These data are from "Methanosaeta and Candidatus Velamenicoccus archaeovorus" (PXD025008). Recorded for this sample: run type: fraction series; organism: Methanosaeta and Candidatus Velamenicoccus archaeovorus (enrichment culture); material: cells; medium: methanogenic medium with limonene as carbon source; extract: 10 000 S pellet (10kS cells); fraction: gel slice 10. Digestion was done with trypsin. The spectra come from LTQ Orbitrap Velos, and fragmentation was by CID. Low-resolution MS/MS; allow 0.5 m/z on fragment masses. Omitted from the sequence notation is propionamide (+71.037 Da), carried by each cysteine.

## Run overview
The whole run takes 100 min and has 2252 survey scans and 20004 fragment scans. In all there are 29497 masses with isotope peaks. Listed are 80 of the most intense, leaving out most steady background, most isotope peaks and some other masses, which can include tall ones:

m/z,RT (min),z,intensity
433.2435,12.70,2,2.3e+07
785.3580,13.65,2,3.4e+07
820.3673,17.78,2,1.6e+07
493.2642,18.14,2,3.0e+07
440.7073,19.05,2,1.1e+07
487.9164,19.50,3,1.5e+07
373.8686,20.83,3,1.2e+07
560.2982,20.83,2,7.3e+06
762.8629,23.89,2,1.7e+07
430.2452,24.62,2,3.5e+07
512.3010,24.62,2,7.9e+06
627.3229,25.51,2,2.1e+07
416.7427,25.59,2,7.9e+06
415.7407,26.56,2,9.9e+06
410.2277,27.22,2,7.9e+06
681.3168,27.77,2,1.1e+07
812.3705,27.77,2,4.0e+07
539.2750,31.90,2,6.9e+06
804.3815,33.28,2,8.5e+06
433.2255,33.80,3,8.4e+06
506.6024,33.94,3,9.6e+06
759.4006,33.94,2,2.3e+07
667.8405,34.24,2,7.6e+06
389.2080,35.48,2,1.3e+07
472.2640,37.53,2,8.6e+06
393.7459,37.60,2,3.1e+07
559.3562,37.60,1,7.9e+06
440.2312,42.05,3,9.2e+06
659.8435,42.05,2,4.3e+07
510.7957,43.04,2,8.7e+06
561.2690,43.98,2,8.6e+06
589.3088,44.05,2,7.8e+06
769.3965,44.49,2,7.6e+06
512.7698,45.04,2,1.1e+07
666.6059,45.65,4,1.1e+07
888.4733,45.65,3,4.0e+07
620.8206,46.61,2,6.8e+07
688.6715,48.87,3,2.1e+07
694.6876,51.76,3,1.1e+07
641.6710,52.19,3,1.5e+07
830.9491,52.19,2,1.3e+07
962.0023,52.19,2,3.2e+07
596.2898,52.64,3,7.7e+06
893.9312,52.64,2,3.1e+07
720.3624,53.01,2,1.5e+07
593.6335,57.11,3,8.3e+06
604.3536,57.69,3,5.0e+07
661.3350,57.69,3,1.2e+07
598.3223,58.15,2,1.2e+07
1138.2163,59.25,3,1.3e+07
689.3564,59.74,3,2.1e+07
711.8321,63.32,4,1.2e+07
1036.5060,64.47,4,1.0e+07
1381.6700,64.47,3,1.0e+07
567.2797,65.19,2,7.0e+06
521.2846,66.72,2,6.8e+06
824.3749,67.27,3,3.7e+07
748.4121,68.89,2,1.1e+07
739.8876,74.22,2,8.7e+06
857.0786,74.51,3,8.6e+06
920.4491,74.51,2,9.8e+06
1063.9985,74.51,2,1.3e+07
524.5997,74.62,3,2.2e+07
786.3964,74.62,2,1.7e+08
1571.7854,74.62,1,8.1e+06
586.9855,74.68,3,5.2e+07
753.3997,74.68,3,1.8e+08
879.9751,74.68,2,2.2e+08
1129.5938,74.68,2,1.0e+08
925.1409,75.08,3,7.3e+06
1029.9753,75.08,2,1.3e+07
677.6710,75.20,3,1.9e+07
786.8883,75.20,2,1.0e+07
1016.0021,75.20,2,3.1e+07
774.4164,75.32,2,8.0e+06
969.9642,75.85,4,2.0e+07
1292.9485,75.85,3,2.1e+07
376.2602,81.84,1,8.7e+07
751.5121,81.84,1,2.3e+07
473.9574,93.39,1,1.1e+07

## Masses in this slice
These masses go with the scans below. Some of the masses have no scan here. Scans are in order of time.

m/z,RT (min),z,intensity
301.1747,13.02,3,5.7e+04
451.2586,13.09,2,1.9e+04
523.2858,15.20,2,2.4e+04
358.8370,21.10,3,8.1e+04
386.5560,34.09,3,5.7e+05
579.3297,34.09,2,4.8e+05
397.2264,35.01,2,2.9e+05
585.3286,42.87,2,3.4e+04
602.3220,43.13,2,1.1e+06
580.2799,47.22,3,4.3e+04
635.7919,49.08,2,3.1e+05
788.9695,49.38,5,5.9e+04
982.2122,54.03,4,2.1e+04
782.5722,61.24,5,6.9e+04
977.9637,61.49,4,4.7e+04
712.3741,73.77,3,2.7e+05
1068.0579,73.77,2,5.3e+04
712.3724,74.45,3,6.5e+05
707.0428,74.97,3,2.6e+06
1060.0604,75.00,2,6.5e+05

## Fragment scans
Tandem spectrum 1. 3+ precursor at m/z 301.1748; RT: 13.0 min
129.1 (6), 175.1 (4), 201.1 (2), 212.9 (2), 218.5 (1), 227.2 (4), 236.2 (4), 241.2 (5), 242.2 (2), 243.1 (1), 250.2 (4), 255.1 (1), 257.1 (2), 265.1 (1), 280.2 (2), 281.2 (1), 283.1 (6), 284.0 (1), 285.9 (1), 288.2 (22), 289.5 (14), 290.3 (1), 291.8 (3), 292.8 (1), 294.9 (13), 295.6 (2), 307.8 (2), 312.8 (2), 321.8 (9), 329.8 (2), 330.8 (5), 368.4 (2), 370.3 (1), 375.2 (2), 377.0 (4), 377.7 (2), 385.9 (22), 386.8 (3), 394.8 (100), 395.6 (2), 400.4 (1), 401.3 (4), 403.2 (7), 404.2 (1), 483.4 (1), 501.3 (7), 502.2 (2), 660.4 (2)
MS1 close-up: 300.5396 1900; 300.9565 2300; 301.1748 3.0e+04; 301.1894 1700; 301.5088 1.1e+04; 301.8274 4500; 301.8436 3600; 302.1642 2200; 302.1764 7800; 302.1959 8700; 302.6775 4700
Ions assigned:
175.1  y1 +R
288.2  y2 +L
403.2  y3 +D
330.8  y5²⁺ +QE
394.8  y6²⁺ +K
250.2  b4²⁺
307.8  b5²⁺ +D
321.8  y5-H2O²⁺
385.9  y6-H2O²⁺
404.2  y3+i
Proposed peptide: LKQEDLR (99%)

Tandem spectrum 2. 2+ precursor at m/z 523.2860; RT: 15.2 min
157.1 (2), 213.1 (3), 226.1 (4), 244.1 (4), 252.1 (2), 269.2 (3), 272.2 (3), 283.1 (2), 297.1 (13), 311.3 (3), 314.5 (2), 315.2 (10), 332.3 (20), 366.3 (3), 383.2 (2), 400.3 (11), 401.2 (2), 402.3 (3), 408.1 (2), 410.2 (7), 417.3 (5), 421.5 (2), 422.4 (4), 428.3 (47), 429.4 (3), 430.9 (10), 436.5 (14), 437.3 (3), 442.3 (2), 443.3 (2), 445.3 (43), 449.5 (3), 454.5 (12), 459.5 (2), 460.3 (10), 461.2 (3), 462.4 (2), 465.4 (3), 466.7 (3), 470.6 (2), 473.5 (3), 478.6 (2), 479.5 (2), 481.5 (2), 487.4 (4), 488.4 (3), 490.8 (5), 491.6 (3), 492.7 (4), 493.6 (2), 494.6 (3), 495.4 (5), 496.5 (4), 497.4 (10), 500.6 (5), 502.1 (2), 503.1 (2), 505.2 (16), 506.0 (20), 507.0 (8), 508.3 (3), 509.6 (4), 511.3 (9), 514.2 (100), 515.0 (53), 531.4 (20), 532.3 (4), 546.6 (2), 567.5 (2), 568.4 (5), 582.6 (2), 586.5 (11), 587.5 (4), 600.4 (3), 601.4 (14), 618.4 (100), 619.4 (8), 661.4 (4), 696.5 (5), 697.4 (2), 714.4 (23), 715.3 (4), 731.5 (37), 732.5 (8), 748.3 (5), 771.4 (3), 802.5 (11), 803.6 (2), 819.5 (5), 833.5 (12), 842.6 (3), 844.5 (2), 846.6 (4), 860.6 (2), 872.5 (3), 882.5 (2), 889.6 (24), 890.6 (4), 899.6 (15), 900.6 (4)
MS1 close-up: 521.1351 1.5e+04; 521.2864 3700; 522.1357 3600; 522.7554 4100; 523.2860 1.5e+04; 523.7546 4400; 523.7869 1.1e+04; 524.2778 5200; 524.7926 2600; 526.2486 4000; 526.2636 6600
Ions assigned:
332.3  y3 +GQK
460.3  y4 +Q
531.4  y5 +A
618.4  y6 +S
731.5  y7 +I
802.5  y8 +A
889.6  y9 +S
445.3  y9²⁺
157.1  b2 +GV
315.2  b4 +SA
428.3  b5 +I
586.5  b7 +SA
714.4  b8 +Q
771.4  b9 +G
899.6  b10 +Q
442.3  y4-H2O
443.3  y4-NH3
600.4  y6-H2O
601.4  y6-NH3
872.5  y9-NH3
226.1  b3-H2O
297.1  b4-H2O
497.4  b6-H2O
568.4  b7-H2O
696.5  b8-H2O
882.5  b10-NH3
400.3  a5
514.2  prec-H2O²⁺
429.4  b5+i
461.2  y4+i
532.3  y5+i
587.5  b7+i
619.4  y6+i
715.3  b8+i
732.5  y7+i
803.6  y8+i
890.6  y9+i
900.6  b10+i
Proposed peptide: GVSAISAQGQK (99%)

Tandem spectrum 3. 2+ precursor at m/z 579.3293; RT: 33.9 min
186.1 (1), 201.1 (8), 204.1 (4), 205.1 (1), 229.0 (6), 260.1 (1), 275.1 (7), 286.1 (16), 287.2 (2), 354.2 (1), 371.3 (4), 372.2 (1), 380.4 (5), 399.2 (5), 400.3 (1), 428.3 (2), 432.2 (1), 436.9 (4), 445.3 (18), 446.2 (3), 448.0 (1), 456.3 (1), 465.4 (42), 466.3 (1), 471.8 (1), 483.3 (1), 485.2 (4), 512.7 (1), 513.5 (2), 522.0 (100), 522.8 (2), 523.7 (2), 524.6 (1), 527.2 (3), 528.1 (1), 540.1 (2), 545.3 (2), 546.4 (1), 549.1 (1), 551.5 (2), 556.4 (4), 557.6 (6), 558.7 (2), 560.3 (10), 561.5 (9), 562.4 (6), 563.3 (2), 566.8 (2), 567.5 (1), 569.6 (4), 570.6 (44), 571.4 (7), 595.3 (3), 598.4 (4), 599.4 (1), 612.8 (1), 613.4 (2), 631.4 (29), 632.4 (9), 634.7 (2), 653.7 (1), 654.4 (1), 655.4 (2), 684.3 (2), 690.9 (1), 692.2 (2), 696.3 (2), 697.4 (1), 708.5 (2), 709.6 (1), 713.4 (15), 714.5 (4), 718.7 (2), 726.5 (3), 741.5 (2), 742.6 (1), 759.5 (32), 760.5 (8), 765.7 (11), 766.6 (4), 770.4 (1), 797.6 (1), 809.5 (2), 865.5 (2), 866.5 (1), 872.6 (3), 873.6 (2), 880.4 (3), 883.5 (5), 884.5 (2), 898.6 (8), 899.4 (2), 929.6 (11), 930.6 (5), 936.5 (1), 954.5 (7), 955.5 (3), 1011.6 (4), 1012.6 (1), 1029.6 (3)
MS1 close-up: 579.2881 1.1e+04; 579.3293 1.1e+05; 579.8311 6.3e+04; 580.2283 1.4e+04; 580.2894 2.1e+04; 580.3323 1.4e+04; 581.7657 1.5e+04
Ions assigned:
204.1  y2 +GK
275.1  y3 +A
445.3  y5 +GI
560.3  y6 +D
631.4  y7 +A
759.5  y8 +K
872.6  y9 +L
436.9  y9²⁺
929.6  y10 +G
465.4  y10²⁺
522.0  y11²⁺ +L
229.0  b2 +DL
286.1  b3 +G
399.2  b4 +L
527.2  b5 +K
598.4  b6 +A
713.4  b7 +D
883.5  b9 +GI
954.5  b10 +A
1011.6  b11 +G
201.1  a2
570.6  prec-H2O²⁺
400.3  b4+i
446.2  y5+i
528.1  b5+i
599.4  b6+i
632.4  y7+i
714.5  b7+i
760.5  y8+i
873.6  y9+i
884.5  b9+i
930.6  y10+i
955.5  b10+i
1012.6  b11+i
Proposed peptide: DLGLKADGIAGK (99%)

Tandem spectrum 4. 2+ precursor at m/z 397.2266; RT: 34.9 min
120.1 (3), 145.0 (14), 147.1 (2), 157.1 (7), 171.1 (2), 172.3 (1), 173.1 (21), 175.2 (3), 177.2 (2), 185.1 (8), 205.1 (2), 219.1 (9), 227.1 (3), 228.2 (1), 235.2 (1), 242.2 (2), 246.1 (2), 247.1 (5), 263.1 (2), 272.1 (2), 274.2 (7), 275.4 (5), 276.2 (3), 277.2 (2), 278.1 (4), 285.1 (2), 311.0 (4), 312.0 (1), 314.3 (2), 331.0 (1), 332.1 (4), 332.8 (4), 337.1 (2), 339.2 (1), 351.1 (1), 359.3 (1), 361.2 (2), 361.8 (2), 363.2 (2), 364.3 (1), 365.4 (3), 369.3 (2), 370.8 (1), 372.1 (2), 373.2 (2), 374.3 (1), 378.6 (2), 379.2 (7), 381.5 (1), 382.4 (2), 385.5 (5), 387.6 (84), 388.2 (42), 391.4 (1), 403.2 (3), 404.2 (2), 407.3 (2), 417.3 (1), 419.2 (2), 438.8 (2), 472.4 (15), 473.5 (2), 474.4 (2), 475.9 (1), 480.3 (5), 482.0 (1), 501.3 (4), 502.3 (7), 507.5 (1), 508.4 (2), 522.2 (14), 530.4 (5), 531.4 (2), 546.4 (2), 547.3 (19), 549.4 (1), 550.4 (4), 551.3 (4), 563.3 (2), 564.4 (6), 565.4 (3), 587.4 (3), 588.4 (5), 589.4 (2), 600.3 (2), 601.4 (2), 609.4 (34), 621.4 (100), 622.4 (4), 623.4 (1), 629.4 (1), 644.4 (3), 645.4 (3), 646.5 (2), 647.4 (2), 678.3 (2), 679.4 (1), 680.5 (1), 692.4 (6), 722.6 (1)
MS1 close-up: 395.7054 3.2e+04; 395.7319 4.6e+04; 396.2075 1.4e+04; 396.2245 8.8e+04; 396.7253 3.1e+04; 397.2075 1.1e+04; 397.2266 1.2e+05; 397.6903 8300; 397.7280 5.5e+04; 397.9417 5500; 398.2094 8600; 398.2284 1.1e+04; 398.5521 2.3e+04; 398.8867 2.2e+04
Ions assigned:
147.1  y1 +K
407.3  y3 +FI
522.2  y4 +D
621.4  y5 +V
692.4  y6 +A
173.1  b2 +TA
272.1  b3 +V
647.4  b6 +DFI
145.0  a2
388.2  prec-H2O²⁺
120.1  immonium F
622.4  y5+i
Proposed peptide: TAVDFIK (55%); something unlisted (45%)

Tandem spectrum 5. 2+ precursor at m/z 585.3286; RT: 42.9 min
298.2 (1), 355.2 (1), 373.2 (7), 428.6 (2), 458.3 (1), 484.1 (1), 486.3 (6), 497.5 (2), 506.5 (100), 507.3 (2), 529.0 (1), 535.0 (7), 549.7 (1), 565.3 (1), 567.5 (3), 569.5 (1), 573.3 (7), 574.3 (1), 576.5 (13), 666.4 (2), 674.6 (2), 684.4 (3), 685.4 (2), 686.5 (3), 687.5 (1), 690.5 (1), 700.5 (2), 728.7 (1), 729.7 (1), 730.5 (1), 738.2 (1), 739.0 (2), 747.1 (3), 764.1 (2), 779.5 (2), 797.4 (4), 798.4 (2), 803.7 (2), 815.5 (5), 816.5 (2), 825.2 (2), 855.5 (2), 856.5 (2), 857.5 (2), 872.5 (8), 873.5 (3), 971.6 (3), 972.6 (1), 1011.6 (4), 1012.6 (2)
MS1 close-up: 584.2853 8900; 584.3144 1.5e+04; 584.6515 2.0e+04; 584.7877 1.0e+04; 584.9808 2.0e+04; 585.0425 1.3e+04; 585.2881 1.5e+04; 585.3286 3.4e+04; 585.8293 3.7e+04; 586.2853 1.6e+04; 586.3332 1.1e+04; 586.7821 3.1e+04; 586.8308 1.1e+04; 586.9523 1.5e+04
Ions assigned:
573.3  y5
686.5  y6 +I
815.5  y7 +E
872.5  y8 +G
971.6  y9 +V
486.3  y9²⁺
535.0  y10²⁺ +P
684.4  a7
576.5  prec-H2O²⁺
574.3  y5+i
687.5  y6+i
816.5  y7+i
873.5  y8+i
972.6  y9+i
Proposed peptide: TPVGEIDIVAR (99%)

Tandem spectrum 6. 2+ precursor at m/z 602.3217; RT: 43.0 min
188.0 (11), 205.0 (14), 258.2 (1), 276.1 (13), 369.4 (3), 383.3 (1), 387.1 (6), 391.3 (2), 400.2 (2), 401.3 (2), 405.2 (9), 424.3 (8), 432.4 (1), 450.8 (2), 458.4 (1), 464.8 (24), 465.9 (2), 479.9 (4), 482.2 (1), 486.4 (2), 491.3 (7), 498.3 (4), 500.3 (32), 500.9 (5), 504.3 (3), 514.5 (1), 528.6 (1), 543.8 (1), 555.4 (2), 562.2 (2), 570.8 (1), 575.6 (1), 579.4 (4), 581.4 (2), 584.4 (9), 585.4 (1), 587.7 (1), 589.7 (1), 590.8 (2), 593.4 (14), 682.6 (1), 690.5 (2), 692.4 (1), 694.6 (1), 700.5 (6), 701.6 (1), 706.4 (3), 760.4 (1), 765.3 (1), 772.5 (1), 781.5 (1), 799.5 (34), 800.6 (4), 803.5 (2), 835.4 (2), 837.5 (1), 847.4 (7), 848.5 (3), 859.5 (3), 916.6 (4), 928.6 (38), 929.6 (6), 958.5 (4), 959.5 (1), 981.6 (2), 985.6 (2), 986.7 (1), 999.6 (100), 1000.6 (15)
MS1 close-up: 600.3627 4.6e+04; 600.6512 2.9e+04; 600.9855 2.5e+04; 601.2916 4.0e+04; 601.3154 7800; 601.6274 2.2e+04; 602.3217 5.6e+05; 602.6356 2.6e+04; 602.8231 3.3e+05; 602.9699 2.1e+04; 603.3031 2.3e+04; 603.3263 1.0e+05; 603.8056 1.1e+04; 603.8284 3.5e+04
Ions assigned:
205.0  y1 +W
276.1  y2 +A
405.2  y3 +E
504.3  y4 +V
706.4  y6 +TT
835.4  y7 +E
369.4  b3 +RIV
498.3  b4 +E
700.5  b6 +TT
799.5  b7 +V
928.6  b8 +E
464.8  b8²⁺
999.6  b9 +A
500.3  b9²⁺
188.0  y1-NH3
916.6  y8-H2O
581.4  b5-H2O
593.4  prec-H2O²⁺
701.6  b6+i
800.6  b7+i
929.6  b8+i
1000.6  b9+i
Proposed peptide: RIVETTVEAW (99%)

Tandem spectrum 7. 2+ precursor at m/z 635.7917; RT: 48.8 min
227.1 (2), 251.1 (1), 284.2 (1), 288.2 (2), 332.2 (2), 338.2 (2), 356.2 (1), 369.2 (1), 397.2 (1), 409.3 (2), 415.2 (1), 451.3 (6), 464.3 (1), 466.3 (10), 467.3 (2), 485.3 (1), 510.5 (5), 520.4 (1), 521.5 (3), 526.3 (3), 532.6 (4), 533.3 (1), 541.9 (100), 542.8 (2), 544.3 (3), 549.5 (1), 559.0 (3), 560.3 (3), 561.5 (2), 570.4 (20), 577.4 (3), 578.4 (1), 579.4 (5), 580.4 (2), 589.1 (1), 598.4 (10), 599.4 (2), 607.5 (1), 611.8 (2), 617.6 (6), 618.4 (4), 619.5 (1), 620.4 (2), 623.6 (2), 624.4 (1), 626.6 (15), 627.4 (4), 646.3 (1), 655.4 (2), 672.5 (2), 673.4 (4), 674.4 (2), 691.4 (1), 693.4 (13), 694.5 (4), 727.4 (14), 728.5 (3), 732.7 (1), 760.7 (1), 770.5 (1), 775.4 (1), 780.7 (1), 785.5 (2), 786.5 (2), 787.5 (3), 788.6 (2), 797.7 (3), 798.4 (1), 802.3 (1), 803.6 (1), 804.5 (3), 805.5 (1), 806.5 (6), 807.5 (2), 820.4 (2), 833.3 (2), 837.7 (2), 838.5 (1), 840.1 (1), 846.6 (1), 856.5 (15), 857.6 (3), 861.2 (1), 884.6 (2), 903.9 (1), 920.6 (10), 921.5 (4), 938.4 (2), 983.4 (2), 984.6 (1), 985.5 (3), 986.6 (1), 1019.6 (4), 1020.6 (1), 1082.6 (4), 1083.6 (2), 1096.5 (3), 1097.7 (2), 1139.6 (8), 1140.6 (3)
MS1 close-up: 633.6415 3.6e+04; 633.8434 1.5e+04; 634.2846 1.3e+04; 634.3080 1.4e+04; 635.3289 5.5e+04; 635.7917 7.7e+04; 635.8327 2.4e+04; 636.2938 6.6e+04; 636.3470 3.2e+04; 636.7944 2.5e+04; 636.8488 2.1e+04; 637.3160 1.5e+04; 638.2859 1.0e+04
Ions assigned:
451.3  y3 +YLR
598.4  y4 +F
727.4  y5 +E
856.5  y6 +E
985.5  y7 +E
1082.6  y8 +P
541.9  y8²⁺
1139.6  y9 +G
570.4  y9²⁺
544.3  b5
673.4  b6 +E
820.4  b7 +F
983.4  b8 +Y
1096.5  b9 +L
526.3  b5-H2O
626.6  prec-H2O²⁺
599.4  y4+i
728.5  y5+i
857.6  y6+i
984.6  b8+i
986.6  y7+i
1083.6  y8+i
1097.7  b9+i
1140.6  y9+i
Proposed peptide: MGPEEEFYLR (99%)

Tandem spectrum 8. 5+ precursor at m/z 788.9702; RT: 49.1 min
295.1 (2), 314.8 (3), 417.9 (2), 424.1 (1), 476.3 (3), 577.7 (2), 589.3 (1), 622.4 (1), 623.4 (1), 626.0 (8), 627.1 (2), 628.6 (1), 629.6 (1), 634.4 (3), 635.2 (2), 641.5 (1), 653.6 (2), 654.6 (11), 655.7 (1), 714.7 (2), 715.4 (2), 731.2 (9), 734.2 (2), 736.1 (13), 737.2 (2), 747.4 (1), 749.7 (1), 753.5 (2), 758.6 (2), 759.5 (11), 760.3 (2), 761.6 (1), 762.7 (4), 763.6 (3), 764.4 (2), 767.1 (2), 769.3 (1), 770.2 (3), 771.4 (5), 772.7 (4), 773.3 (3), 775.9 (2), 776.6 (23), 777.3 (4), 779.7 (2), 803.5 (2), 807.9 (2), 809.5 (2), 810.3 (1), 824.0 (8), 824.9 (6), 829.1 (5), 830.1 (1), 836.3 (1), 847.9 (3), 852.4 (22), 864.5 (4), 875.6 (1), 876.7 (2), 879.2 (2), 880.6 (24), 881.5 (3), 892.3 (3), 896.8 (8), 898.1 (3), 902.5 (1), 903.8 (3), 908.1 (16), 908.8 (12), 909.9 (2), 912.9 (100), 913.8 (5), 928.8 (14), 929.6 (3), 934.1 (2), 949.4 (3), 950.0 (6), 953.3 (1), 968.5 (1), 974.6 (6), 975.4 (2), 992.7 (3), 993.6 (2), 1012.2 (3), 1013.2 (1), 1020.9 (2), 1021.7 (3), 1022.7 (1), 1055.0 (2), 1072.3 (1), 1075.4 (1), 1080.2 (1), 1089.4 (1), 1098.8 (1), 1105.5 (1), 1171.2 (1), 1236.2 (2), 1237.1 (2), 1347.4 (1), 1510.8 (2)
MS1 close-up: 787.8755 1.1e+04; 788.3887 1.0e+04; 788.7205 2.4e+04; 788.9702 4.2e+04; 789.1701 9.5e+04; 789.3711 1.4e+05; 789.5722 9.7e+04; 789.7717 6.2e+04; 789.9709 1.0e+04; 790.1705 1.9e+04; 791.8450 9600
Ions assigned:
314.8  y5²⁺
626.0  y11²⁺
654.6  y12²⁺ +G
736.1  y13²⁺ +Y
829.1  y15²⁺ +GE
880.6  y25³⁺
295.1  b2 +FM[Oxidation]
908.1  b7
992.7  b18²⁺
928.8  b17²⁺ or y27³⁺
Proposed peptide: FM[Oxidation]ELLEEIHGSGRPGEGQGPM[Oxidation]GEYGPPPSEDLPSRR (98%)

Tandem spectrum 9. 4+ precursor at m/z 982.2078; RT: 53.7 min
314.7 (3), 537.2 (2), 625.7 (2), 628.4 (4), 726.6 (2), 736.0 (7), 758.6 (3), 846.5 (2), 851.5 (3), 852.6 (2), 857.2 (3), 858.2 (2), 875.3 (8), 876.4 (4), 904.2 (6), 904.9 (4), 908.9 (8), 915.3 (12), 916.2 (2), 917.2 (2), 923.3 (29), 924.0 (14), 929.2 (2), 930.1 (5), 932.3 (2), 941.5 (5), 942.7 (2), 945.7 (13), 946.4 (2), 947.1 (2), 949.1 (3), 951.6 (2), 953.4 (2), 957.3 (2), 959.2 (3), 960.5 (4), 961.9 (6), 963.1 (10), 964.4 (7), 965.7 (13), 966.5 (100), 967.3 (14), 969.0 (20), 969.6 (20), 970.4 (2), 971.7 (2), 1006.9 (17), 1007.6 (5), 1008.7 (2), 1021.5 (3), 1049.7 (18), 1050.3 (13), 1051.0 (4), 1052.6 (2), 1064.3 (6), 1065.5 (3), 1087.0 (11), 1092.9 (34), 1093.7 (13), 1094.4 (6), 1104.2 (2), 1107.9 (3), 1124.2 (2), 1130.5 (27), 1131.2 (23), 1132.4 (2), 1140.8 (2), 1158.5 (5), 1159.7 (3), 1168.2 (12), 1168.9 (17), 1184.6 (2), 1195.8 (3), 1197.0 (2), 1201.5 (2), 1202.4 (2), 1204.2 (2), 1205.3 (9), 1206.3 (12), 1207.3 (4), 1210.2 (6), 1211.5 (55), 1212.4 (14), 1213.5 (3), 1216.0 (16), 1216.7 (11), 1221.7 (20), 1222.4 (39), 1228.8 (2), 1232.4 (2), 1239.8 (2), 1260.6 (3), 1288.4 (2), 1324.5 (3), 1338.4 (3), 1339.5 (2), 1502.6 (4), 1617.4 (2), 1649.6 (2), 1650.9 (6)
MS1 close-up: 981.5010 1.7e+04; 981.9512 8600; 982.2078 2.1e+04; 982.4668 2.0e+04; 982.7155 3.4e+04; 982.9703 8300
Ions assigned:
628.4  y5
971.7  y18²⁺
1206.3  y23²⁺
1006.9  y29³⁺
1092.9  y31³⁺ +EE
1168.2  y33³⁺ +LL
1211.5  y34³⁺ +E
537.2  b4
1158.5  b9
941.5  y8-H2O
1087.0  y31-H2O³⁺
1130.5  a9 or y32³⁺
942.7  y8-H2O+i
1159.7  b9+i
Proposed peptide: FM[Oxidation]ELLEEIHGSGRPGEGQ[Deamidated]GPMGEYGPPPSEDLPSRR (75%); something unlisted (25%)

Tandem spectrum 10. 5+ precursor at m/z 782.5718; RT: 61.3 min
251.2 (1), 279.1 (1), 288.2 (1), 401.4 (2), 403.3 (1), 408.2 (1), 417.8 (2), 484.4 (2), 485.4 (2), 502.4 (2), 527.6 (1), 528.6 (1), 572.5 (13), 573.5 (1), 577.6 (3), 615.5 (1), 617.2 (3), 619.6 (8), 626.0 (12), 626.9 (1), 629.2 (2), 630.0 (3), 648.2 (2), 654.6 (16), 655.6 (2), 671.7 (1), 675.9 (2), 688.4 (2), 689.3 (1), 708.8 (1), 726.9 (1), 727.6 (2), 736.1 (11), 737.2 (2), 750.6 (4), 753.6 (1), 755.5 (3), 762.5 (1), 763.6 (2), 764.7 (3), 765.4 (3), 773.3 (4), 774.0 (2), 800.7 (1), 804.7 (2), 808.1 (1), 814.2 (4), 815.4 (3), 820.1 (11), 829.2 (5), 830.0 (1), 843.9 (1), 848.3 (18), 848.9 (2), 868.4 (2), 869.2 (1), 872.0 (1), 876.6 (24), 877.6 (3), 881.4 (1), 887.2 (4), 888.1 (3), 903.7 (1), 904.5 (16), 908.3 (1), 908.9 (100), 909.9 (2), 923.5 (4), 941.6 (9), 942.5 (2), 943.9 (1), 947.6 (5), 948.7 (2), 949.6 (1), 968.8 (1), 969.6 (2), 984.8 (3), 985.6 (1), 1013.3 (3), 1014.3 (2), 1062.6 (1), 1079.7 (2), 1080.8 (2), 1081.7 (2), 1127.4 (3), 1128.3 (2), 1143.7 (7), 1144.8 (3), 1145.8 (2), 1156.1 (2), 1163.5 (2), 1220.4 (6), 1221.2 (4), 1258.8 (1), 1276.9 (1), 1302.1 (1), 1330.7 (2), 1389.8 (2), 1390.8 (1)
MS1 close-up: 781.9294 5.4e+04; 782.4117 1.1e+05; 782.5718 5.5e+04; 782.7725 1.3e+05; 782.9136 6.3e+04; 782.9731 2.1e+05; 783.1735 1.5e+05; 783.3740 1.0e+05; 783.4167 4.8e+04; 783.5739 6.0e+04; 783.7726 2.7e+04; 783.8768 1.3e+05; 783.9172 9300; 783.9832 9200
Compared with scan 8, this peptide measures about 31.99 Da lighter. Shared peaks include scan 8's y11²⁺, y12²⁺ and y13²⁺.
Ions assigned:
626.0  y11²⁺
654.6  y12²⁺ +G
736.1  y13²⁺ +Y
904.5  y26³⁺
750.6  b13²⁺
1220.4  b23²⁺
941.6  y8-H2O
820.1  y15-H2O²⁺
942.5  y8-H2O+i
Proposed peptide: FMELLEEIHGSGRPGEGQGPMGEYGPPPSEDLPSRR (98%)

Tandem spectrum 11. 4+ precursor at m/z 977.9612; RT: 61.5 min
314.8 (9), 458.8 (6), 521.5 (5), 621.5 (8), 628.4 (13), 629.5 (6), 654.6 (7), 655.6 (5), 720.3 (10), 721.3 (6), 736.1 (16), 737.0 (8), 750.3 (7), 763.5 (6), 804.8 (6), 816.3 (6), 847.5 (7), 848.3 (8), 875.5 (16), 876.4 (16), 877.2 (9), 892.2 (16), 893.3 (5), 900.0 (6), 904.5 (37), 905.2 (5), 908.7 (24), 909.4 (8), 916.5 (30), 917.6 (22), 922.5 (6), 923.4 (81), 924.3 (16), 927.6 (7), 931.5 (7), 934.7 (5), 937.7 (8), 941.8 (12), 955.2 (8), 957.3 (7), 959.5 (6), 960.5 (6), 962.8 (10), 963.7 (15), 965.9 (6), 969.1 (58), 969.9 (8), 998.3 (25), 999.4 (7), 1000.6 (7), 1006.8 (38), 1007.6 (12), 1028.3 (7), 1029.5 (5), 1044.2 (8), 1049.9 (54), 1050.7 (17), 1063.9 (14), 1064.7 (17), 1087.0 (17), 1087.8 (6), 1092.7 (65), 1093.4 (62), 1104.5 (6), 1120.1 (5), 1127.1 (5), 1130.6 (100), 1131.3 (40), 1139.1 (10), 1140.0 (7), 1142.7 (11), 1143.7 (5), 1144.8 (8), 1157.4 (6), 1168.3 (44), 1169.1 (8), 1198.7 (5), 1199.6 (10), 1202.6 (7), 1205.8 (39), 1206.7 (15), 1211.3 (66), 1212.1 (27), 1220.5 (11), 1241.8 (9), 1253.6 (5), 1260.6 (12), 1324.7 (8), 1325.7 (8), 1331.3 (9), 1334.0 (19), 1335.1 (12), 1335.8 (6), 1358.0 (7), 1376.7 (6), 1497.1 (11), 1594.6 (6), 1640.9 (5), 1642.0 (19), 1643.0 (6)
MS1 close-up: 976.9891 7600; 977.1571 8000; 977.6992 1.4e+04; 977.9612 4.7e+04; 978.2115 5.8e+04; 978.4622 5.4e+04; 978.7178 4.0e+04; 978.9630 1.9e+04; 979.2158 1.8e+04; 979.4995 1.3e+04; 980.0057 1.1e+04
Same neutral mass as scan 10, in a different charge state and at about the same time. Shared peaks include scan 10's b13²⁺, b23²⁺, y13²⁺ and y26³⁺.
Ions assigned:
628.4  y5
314.8  y5²⁺
959.5  y8 +SED
736.1  y13²⁺
1063.9  y20²⁺
1157.4  y22²⁺ +GE
1205.8  y23²⁺ +P
904.5  y26³⁺ +SGR
923.4  y27³⁺ +G
969.1  y28³⁺ +H
1006.8  y29³⁺ +I
1049.9  y30³⁺ +E
1092.7  y31³⁺ +E
1130.6  y32³⁺ +L
1168.3  y33³⁺ +L
763.5  b6
1142.7  b9 +EIH
1199.6  b10 +G
750.3  b13²⁺ +SGR
892.2  b16²⁺ +PGE
1127.1  b21²⁺
1220.5  b23²⁺ +GE
1325.7  b12-H2O
1211.3  y34³⁺ or b23-H2O²⁺
629.5  y5+i
1143.7  b9+i
Proposed peptide: FMELLEEIHGSGRPGEGQGPMGEYGPPPSEDLPSRR (99%)

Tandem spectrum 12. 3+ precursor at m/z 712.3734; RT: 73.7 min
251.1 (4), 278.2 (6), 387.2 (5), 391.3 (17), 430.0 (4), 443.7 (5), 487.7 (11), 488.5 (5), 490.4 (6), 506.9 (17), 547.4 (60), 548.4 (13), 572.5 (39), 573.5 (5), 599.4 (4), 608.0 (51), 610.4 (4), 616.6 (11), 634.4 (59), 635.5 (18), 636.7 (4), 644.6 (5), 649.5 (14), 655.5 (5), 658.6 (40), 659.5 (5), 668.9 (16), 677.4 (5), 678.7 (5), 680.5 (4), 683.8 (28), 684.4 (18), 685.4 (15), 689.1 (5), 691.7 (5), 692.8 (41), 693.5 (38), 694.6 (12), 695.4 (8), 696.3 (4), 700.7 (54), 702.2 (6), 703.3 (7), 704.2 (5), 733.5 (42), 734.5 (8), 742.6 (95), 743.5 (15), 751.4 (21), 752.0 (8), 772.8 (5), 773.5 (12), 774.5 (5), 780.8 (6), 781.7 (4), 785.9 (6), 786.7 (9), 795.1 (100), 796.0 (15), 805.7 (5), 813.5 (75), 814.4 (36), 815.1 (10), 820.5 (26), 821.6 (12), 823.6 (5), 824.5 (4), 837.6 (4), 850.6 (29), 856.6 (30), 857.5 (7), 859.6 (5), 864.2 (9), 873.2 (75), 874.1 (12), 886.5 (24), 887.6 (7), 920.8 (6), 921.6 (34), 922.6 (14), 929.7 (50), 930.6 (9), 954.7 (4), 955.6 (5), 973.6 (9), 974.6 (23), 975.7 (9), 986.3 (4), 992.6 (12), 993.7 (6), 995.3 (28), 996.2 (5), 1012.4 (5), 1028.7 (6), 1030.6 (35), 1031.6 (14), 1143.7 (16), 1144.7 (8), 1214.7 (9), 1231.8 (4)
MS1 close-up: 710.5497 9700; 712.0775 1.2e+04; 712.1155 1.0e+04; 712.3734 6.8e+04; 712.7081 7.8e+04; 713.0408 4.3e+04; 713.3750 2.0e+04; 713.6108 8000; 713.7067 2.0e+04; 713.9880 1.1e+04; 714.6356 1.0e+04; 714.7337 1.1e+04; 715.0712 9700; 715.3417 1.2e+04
Ions assigned:
278.2  y2 +MK
391.3  y3 +L
490.4  y4 +V
547.4  y5 +G
634.4  y6 +S
733.5  y7 +V
820.5  y8 +S
921.6  y9 +T
992.6  y10 +A
773.5  b7
886.5  b8 +I
973.6  b9 +S
1030.6  b10 +G
1143.7  b11 +L
572.5  b11²⁺
1214.7  b12 +A
608.0  b12²⁺
658.6  b13²⁺ +T
751.4  b15²⁺ +SV
795.1  b16²⁺ +S
823.6  b17²⁺ +G
873.2  b18²⁺ +V
929.7  b19²⁺ +L
995.3  b20²⁺ +M
974.6  y10-H2O
616.6  y13-H2O²⁺
684.4  b6-H2O
506.9  b10-H2O²⁺
649.5  b13-H2O²⁺
692.8  b14-H2O²⁺
742.6  b15-H2O²⁺
864.2  b18-H2O²⁺
548.4  y5+i
635.5  y6+i
734.5  y7+i
821.6  y8+i
887.6  b8+i
922.6  y9+i
975.7  y10-H2O+i
993.7  y10+i
1031.6  b10+i
Proposed peptide: IPETM[Oxidation]NAISGLATSVSGVLMK (99%)

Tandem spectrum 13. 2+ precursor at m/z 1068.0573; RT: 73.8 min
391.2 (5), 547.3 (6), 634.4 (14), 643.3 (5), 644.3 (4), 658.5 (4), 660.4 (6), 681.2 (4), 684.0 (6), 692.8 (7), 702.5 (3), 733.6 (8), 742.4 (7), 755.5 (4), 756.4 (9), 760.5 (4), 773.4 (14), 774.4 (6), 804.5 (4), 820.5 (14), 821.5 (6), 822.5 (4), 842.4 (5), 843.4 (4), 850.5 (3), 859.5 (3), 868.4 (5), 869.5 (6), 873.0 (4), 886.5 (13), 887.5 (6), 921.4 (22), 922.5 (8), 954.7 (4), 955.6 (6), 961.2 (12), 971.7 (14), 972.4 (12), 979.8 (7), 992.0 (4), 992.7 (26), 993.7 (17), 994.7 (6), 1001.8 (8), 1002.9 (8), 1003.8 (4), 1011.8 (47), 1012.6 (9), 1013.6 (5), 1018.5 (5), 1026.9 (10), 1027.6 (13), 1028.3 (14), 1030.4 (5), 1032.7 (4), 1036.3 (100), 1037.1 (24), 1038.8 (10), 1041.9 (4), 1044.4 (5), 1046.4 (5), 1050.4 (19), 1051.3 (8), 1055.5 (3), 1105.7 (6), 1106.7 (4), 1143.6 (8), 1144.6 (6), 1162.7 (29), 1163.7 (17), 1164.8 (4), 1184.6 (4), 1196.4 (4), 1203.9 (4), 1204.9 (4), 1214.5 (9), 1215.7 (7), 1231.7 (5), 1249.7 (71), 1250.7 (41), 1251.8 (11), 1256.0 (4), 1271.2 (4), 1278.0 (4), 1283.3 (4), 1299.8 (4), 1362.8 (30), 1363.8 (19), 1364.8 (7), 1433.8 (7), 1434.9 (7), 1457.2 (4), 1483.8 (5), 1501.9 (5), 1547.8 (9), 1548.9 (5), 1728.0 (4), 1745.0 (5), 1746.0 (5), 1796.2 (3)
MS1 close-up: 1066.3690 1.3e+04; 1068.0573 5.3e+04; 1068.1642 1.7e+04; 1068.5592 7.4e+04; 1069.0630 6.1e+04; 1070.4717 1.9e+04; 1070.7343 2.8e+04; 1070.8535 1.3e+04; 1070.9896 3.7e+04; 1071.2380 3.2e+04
Same neutral mass as scan 12, in a different charge state and at about the same time. Shared peaks include scan 12's b12, y3, y5, y6, y7, y8, y9 and y10.
Ions assigned:
391.2  y3 +LMK
547.3  y5 +GV
634.4  y6 +S
733.6  y7 +V
820.5  y8 +S
921.4  y9 +T
992.7  y10 +A
1105.7  y11 +L
1162.7  y12 +G
1249.7  y13 +S
1362.8  y14 +I
1433.8  y15 +A
1547.8  y16 +N
1011.8  y20²⁺
702.5  b6
773.4  b7 +A
886.5  b8 +I
1143.6  b11 +SGL
1214.5  b12 +A
1501.9  b15 +TSV
1745.0  b18 +SGV
1231.7  y13-H2O
755.5  b7-H2O
756.4  b7-NH3
868.4  b8-H2O
869.5  b8-NH3
1483.8  b15-H2O
774.4  b7+i
821.5  y8+i
887.5  b8+i
922.5  y9+i
993.7  y10+i
1106.7  y11+i
1163.7  y12+i
1215.7  b12+i
1250.7  y13+i
1363.8  y14+i
1434.9  y15+i
1548.9  y16+i
1746.0  b18+i
Proposed peptide: IPETM[Oxidation]NAISGLATSVSGVLMK (99%)

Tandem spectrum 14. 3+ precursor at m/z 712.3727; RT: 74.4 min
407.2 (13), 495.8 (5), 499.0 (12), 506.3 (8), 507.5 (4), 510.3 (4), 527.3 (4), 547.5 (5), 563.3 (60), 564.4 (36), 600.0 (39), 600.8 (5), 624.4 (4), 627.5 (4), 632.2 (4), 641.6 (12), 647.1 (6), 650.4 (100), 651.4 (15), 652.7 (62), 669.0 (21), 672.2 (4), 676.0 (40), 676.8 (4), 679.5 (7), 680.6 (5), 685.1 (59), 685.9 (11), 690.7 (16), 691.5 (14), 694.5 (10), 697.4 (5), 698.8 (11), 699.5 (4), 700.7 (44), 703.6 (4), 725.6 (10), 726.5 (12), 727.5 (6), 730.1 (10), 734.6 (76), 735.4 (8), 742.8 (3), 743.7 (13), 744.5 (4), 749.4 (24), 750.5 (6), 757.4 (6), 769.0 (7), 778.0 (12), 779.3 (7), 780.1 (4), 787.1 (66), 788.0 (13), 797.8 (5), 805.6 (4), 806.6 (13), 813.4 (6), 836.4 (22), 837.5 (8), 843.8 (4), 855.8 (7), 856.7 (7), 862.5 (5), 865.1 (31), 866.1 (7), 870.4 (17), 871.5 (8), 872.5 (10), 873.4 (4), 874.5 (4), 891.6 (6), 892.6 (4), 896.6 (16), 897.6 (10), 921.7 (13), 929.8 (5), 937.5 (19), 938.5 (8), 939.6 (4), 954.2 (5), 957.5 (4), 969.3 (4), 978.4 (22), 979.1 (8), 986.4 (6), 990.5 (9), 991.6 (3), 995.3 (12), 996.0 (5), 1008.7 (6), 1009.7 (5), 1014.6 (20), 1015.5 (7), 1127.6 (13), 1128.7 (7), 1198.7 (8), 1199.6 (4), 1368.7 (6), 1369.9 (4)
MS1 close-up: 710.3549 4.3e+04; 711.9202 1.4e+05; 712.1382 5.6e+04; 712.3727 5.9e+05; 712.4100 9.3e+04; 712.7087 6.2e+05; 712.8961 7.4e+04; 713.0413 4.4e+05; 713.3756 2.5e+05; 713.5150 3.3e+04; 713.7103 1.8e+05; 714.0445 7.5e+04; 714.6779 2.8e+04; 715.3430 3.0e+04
Ions assigned:
407.2  y3 +LM[Oxidation]K
506.3  y4 +V
563.3  y5 +G
650.4  y6 +S
749.4  y7 +V
836.4  y8 +S
937.5  y9 +T
1008.7  y10 +A
725.6  y15²⁺
757.4  b7
870.4  b8 +I
957.5  b9 +S
1014.6  b10 +G
1127.6  b11 +L
1198.7  b12 +A
600.0  b12²⁺
743.7  b15²⁺ +TSV
787.1  b16²⁺ +S
865.1  b18²⁺ +GV
921.7  b19²⁺ +L
995.3  b20²⁺ +M[Oxidation]
990.5  y10-H2O
499.0  b10-H2O²⁺
1368.7  b14-H2O
685.1  b14-H2O²⁺
734.6  b15-H2O²⁺
778.0  b16-H2O²⁺
806.6  b17-H2O²⁺
507.5  y4+i
651.4  y6+i
750.5  y7+i
837.5  y8+i
871.5  b8+i
938.5  y9+i
991.6  y10-H2O+i
1009.7  y10+i
1015.5  b10+i
1128.7  b11+i
1199.6  b12+i
Proposed peptide: IPETMNAISGLATSVSGVLM[Oxidation]K (99%)

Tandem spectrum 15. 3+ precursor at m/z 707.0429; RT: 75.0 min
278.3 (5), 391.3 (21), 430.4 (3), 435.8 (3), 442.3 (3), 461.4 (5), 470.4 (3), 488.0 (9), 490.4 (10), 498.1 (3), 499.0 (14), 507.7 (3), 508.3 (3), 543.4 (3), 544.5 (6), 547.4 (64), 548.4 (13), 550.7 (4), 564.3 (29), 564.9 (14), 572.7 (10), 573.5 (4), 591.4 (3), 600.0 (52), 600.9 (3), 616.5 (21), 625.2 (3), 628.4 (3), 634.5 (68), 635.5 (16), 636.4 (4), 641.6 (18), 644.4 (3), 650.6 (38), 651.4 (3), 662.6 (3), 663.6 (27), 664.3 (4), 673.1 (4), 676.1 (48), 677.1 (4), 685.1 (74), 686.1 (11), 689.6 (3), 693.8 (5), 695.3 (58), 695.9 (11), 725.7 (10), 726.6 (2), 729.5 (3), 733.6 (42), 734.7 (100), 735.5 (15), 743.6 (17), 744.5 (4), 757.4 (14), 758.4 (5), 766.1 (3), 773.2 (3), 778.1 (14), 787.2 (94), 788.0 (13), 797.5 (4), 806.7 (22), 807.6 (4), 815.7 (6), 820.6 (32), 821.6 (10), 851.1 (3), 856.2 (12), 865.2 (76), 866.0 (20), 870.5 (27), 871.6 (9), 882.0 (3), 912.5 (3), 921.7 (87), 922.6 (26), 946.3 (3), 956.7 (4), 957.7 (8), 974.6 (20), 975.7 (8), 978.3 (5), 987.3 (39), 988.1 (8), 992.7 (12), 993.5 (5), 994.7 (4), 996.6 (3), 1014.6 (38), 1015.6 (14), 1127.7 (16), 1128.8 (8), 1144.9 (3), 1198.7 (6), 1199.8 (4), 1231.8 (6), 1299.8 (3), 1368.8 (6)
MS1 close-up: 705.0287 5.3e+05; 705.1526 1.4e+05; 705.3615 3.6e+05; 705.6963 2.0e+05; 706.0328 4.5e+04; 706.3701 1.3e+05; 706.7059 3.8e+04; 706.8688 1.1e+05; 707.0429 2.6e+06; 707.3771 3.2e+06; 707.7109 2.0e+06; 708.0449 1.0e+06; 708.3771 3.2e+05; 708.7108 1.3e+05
Relative to scan 14, the neutral mass is about 15.99 Da lighter. The peaks in common include scan 14's b9, b10, b11, b12, b12²⁺, b15²⁺, b16²⁺ and b18²⁺. Moved by the same mass, divided by the ion's charge: scan 14's b20²⁺ to 987.3, y3 to 391.3, y4 to 490.4, y5 to 547.4, y6 to 634.5.
Ions assigned:
278.3  y2 +MK
391.3  y3 +L
490.4  y4 +V
547.4  y5 +G
634.5  y6 +S
733.6  y7 +V
820.6  y8 +S
992.7  y10 +AT
757.4  b7
870.5  b8 +I
957.7  b9 +S
1014.6  b10 +G
1127.7  b11 +L
564.3  b11²⁺
1198.7  b12 +A
600.0  b12²⁺
1299.8  b13 +T
650.6  b13²⁺
743.6  b15²⁺ +SV
787.2  b16²⁺ +S
865.2  b18²⁺ +GV
987.3  b20²⁺ +LM
488.0  y10-H2O²⁺
1231.8  y13-H2O
996.6  b10-H2O
499.0  b10-H2O²⁺
641.6  b13-H2O²⁺
685.1  b14-H2O²⁺
734.7  b15-H2O²⁺
778.1  b16-H2O²⁺
806.7  b17-H2O²⁺
856.2  b18-H2O²⁺
729.5  a7
616.5  y13-H2O²⁺ or y6-H2O
921.7  b19²⁺ or y9
548.4  y5+i
635.5  y6+i
758.4  b7+i
821.6  y8+i
871.6  b8+i
993.5  y10+i
1015.6  b10+i
1128.8  b11+i
1199.8  b12+i
Proposed peptide: IPETMNAISGLATSVSGVLMK (99%)

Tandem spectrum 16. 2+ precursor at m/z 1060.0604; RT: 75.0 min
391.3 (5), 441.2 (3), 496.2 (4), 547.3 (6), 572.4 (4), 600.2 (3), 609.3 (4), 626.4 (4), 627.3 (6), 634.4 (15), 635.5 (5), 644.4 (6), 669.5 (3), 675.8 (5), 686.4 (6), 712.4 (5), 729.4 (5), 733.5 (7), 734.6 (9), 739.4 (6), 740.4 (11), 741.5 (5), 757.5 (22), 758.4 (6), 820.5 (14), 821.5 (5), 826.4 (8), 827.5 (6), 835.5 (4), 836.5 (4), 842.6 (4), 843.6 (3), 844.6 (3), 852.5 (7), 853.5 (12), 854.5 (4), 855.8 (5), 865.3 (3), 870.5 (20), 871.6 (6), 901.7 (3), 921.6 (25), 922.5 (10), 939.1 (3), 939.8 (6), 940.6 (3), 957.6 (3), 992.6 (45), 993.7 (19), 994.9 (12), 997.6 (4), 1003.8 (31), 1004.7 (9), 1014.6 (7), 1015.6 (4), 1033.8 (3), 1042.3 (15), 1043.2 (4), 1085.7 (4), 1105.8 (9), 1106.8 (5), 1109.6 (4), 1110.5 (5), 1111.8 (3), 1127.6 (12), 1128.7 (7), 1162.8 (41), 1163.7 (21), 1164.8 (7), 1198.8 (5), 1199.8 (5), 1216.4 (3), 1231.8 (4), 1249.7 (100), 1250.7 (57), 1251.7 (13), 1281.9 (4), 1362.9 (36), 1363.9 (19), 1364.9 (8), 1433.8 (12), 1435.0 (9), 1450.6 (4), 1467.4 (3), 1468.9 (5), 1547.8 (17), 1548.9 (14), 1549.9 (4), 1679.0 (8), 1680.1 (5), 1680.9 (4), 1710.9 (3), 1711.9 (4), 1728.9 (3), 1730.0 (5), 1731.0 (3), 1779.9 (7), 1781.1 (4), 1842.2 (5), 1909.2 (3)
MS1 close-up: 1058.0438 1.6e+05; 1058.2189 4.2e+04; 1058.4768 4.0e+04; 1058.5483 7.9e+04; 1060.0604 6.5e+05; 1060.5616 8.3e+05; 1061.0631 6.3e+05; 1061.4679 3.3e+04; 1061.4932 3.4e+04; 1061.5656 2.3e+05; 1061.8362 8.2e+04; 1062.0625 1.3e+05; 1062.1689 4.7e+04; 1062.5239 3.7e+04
The same neutral mass as scan 15, at another charge and at about the same time. The peaks in common include scan 15's b11, b12, y3, y5, y6, y7, y8 and y10.
Ions assigned:
391.3  y3 +LMK
547.3  y5 +GV
634.4  y6 +S
733.5  y7 +V
820.5  y8 +S
921.6  y9 +T
992.6  y10 +A
1105.8  y11 +L
1162.8  y12 +G
1249.7  y13 +S
1362.9  y14 +I
1433.8  y15 +A
1547.8  y16 +N
1679.0  y17 +M
1779.9  y18 +T
1909.2  y19 +E
1003.8  y20²⁺ +P
441.2  b4
572.4  b5 +M
686.4  b6 +N
757.5  b7 +A
870.5  b8 +I
957.6  b9 +S
1014.6  b10 +G
1127.6  b11 +L
1198.8  b12 +A
1728.9  b18
1842.2  b19 +L
1231.8  y13-H2O
669.5  b6-NH3
739.4  b7-H2O
740.4  b7-NH3
852.5  b8-H2O
853.5  b8-NH3
940.6  b9-NH3
997.6  b10-NH3
1109.6  b11-H2O
1468.9  b15-NH3
1710.9  b18-H2O
1711.9  b18-NH3
729.4  a7
842.6  a8
635.5  y6+i
741.5  b7-NH3+i
758.4  b7+i
821.5  y8+i
854.5  b8-NH3+i
871.6  b8+i
922.5  y9+i
993.7  y10+i
1015.6  b10+i
1106.8  y11+i
1128.7  b11+i
1163.7  y12+i
1199.8  b12+i
1250.7  y13+i
1363.9  y14+i
1435.0  y15+i
1548.9  y16+i
1680.1  y17+i
Proposed peptide: IPETMNAISGLATSVSGVLMK (99%)

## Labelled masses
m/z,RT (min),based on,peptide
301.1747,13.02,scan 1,LKQEDLR
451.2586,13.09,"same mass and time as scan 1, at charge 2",LKQEDLR
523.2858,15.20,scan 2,GVSAISAQGQK
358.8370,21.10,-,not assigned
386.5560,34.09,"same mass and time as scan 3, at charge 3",DLGLKADGIAGK
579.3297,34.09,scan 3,DLGLKADGIAGK
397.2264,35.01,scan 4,TAVDFIK (uncertain)
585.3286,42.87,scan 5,TPVGEIDIVAR
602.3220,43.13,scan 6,RIVETTVEAW
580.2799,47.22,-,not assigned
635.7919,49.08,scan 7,MGPEEEFYLR
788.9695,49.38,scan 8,FM[Oxidation]ELLEEIHGSGRPGEGQGPM[Oxidation]GEYGPPPSEDLPSRR
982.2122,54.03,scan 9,FM[Oxidation]ELLEEIHGSGRPGEGQ[Deamidated]GPMGEYGPPPSEDLPSRR (uncertain)
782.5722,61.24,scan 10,FMELLEEIHGSGRPGEGQGPMGEYGPPPSEDLPSRR
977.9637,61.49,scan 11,FMELLEEIHGSGRPGEGQGPMGEYGPPPSEDLPSRR
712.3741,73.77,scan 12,IPETM[Oxidation]NAISGLATSVSGVLMK
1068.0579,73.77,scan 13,IPETM[Oxidation]NAISGLATSVSGVLMK
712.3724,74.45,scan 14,IPETMNAISGLATSVSGVLM[Oxidation]K
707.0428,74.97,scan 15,IPETMNAISGLATSVSGVLMK
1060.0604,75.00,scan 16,IPETMNAISGLATSVSGVLMK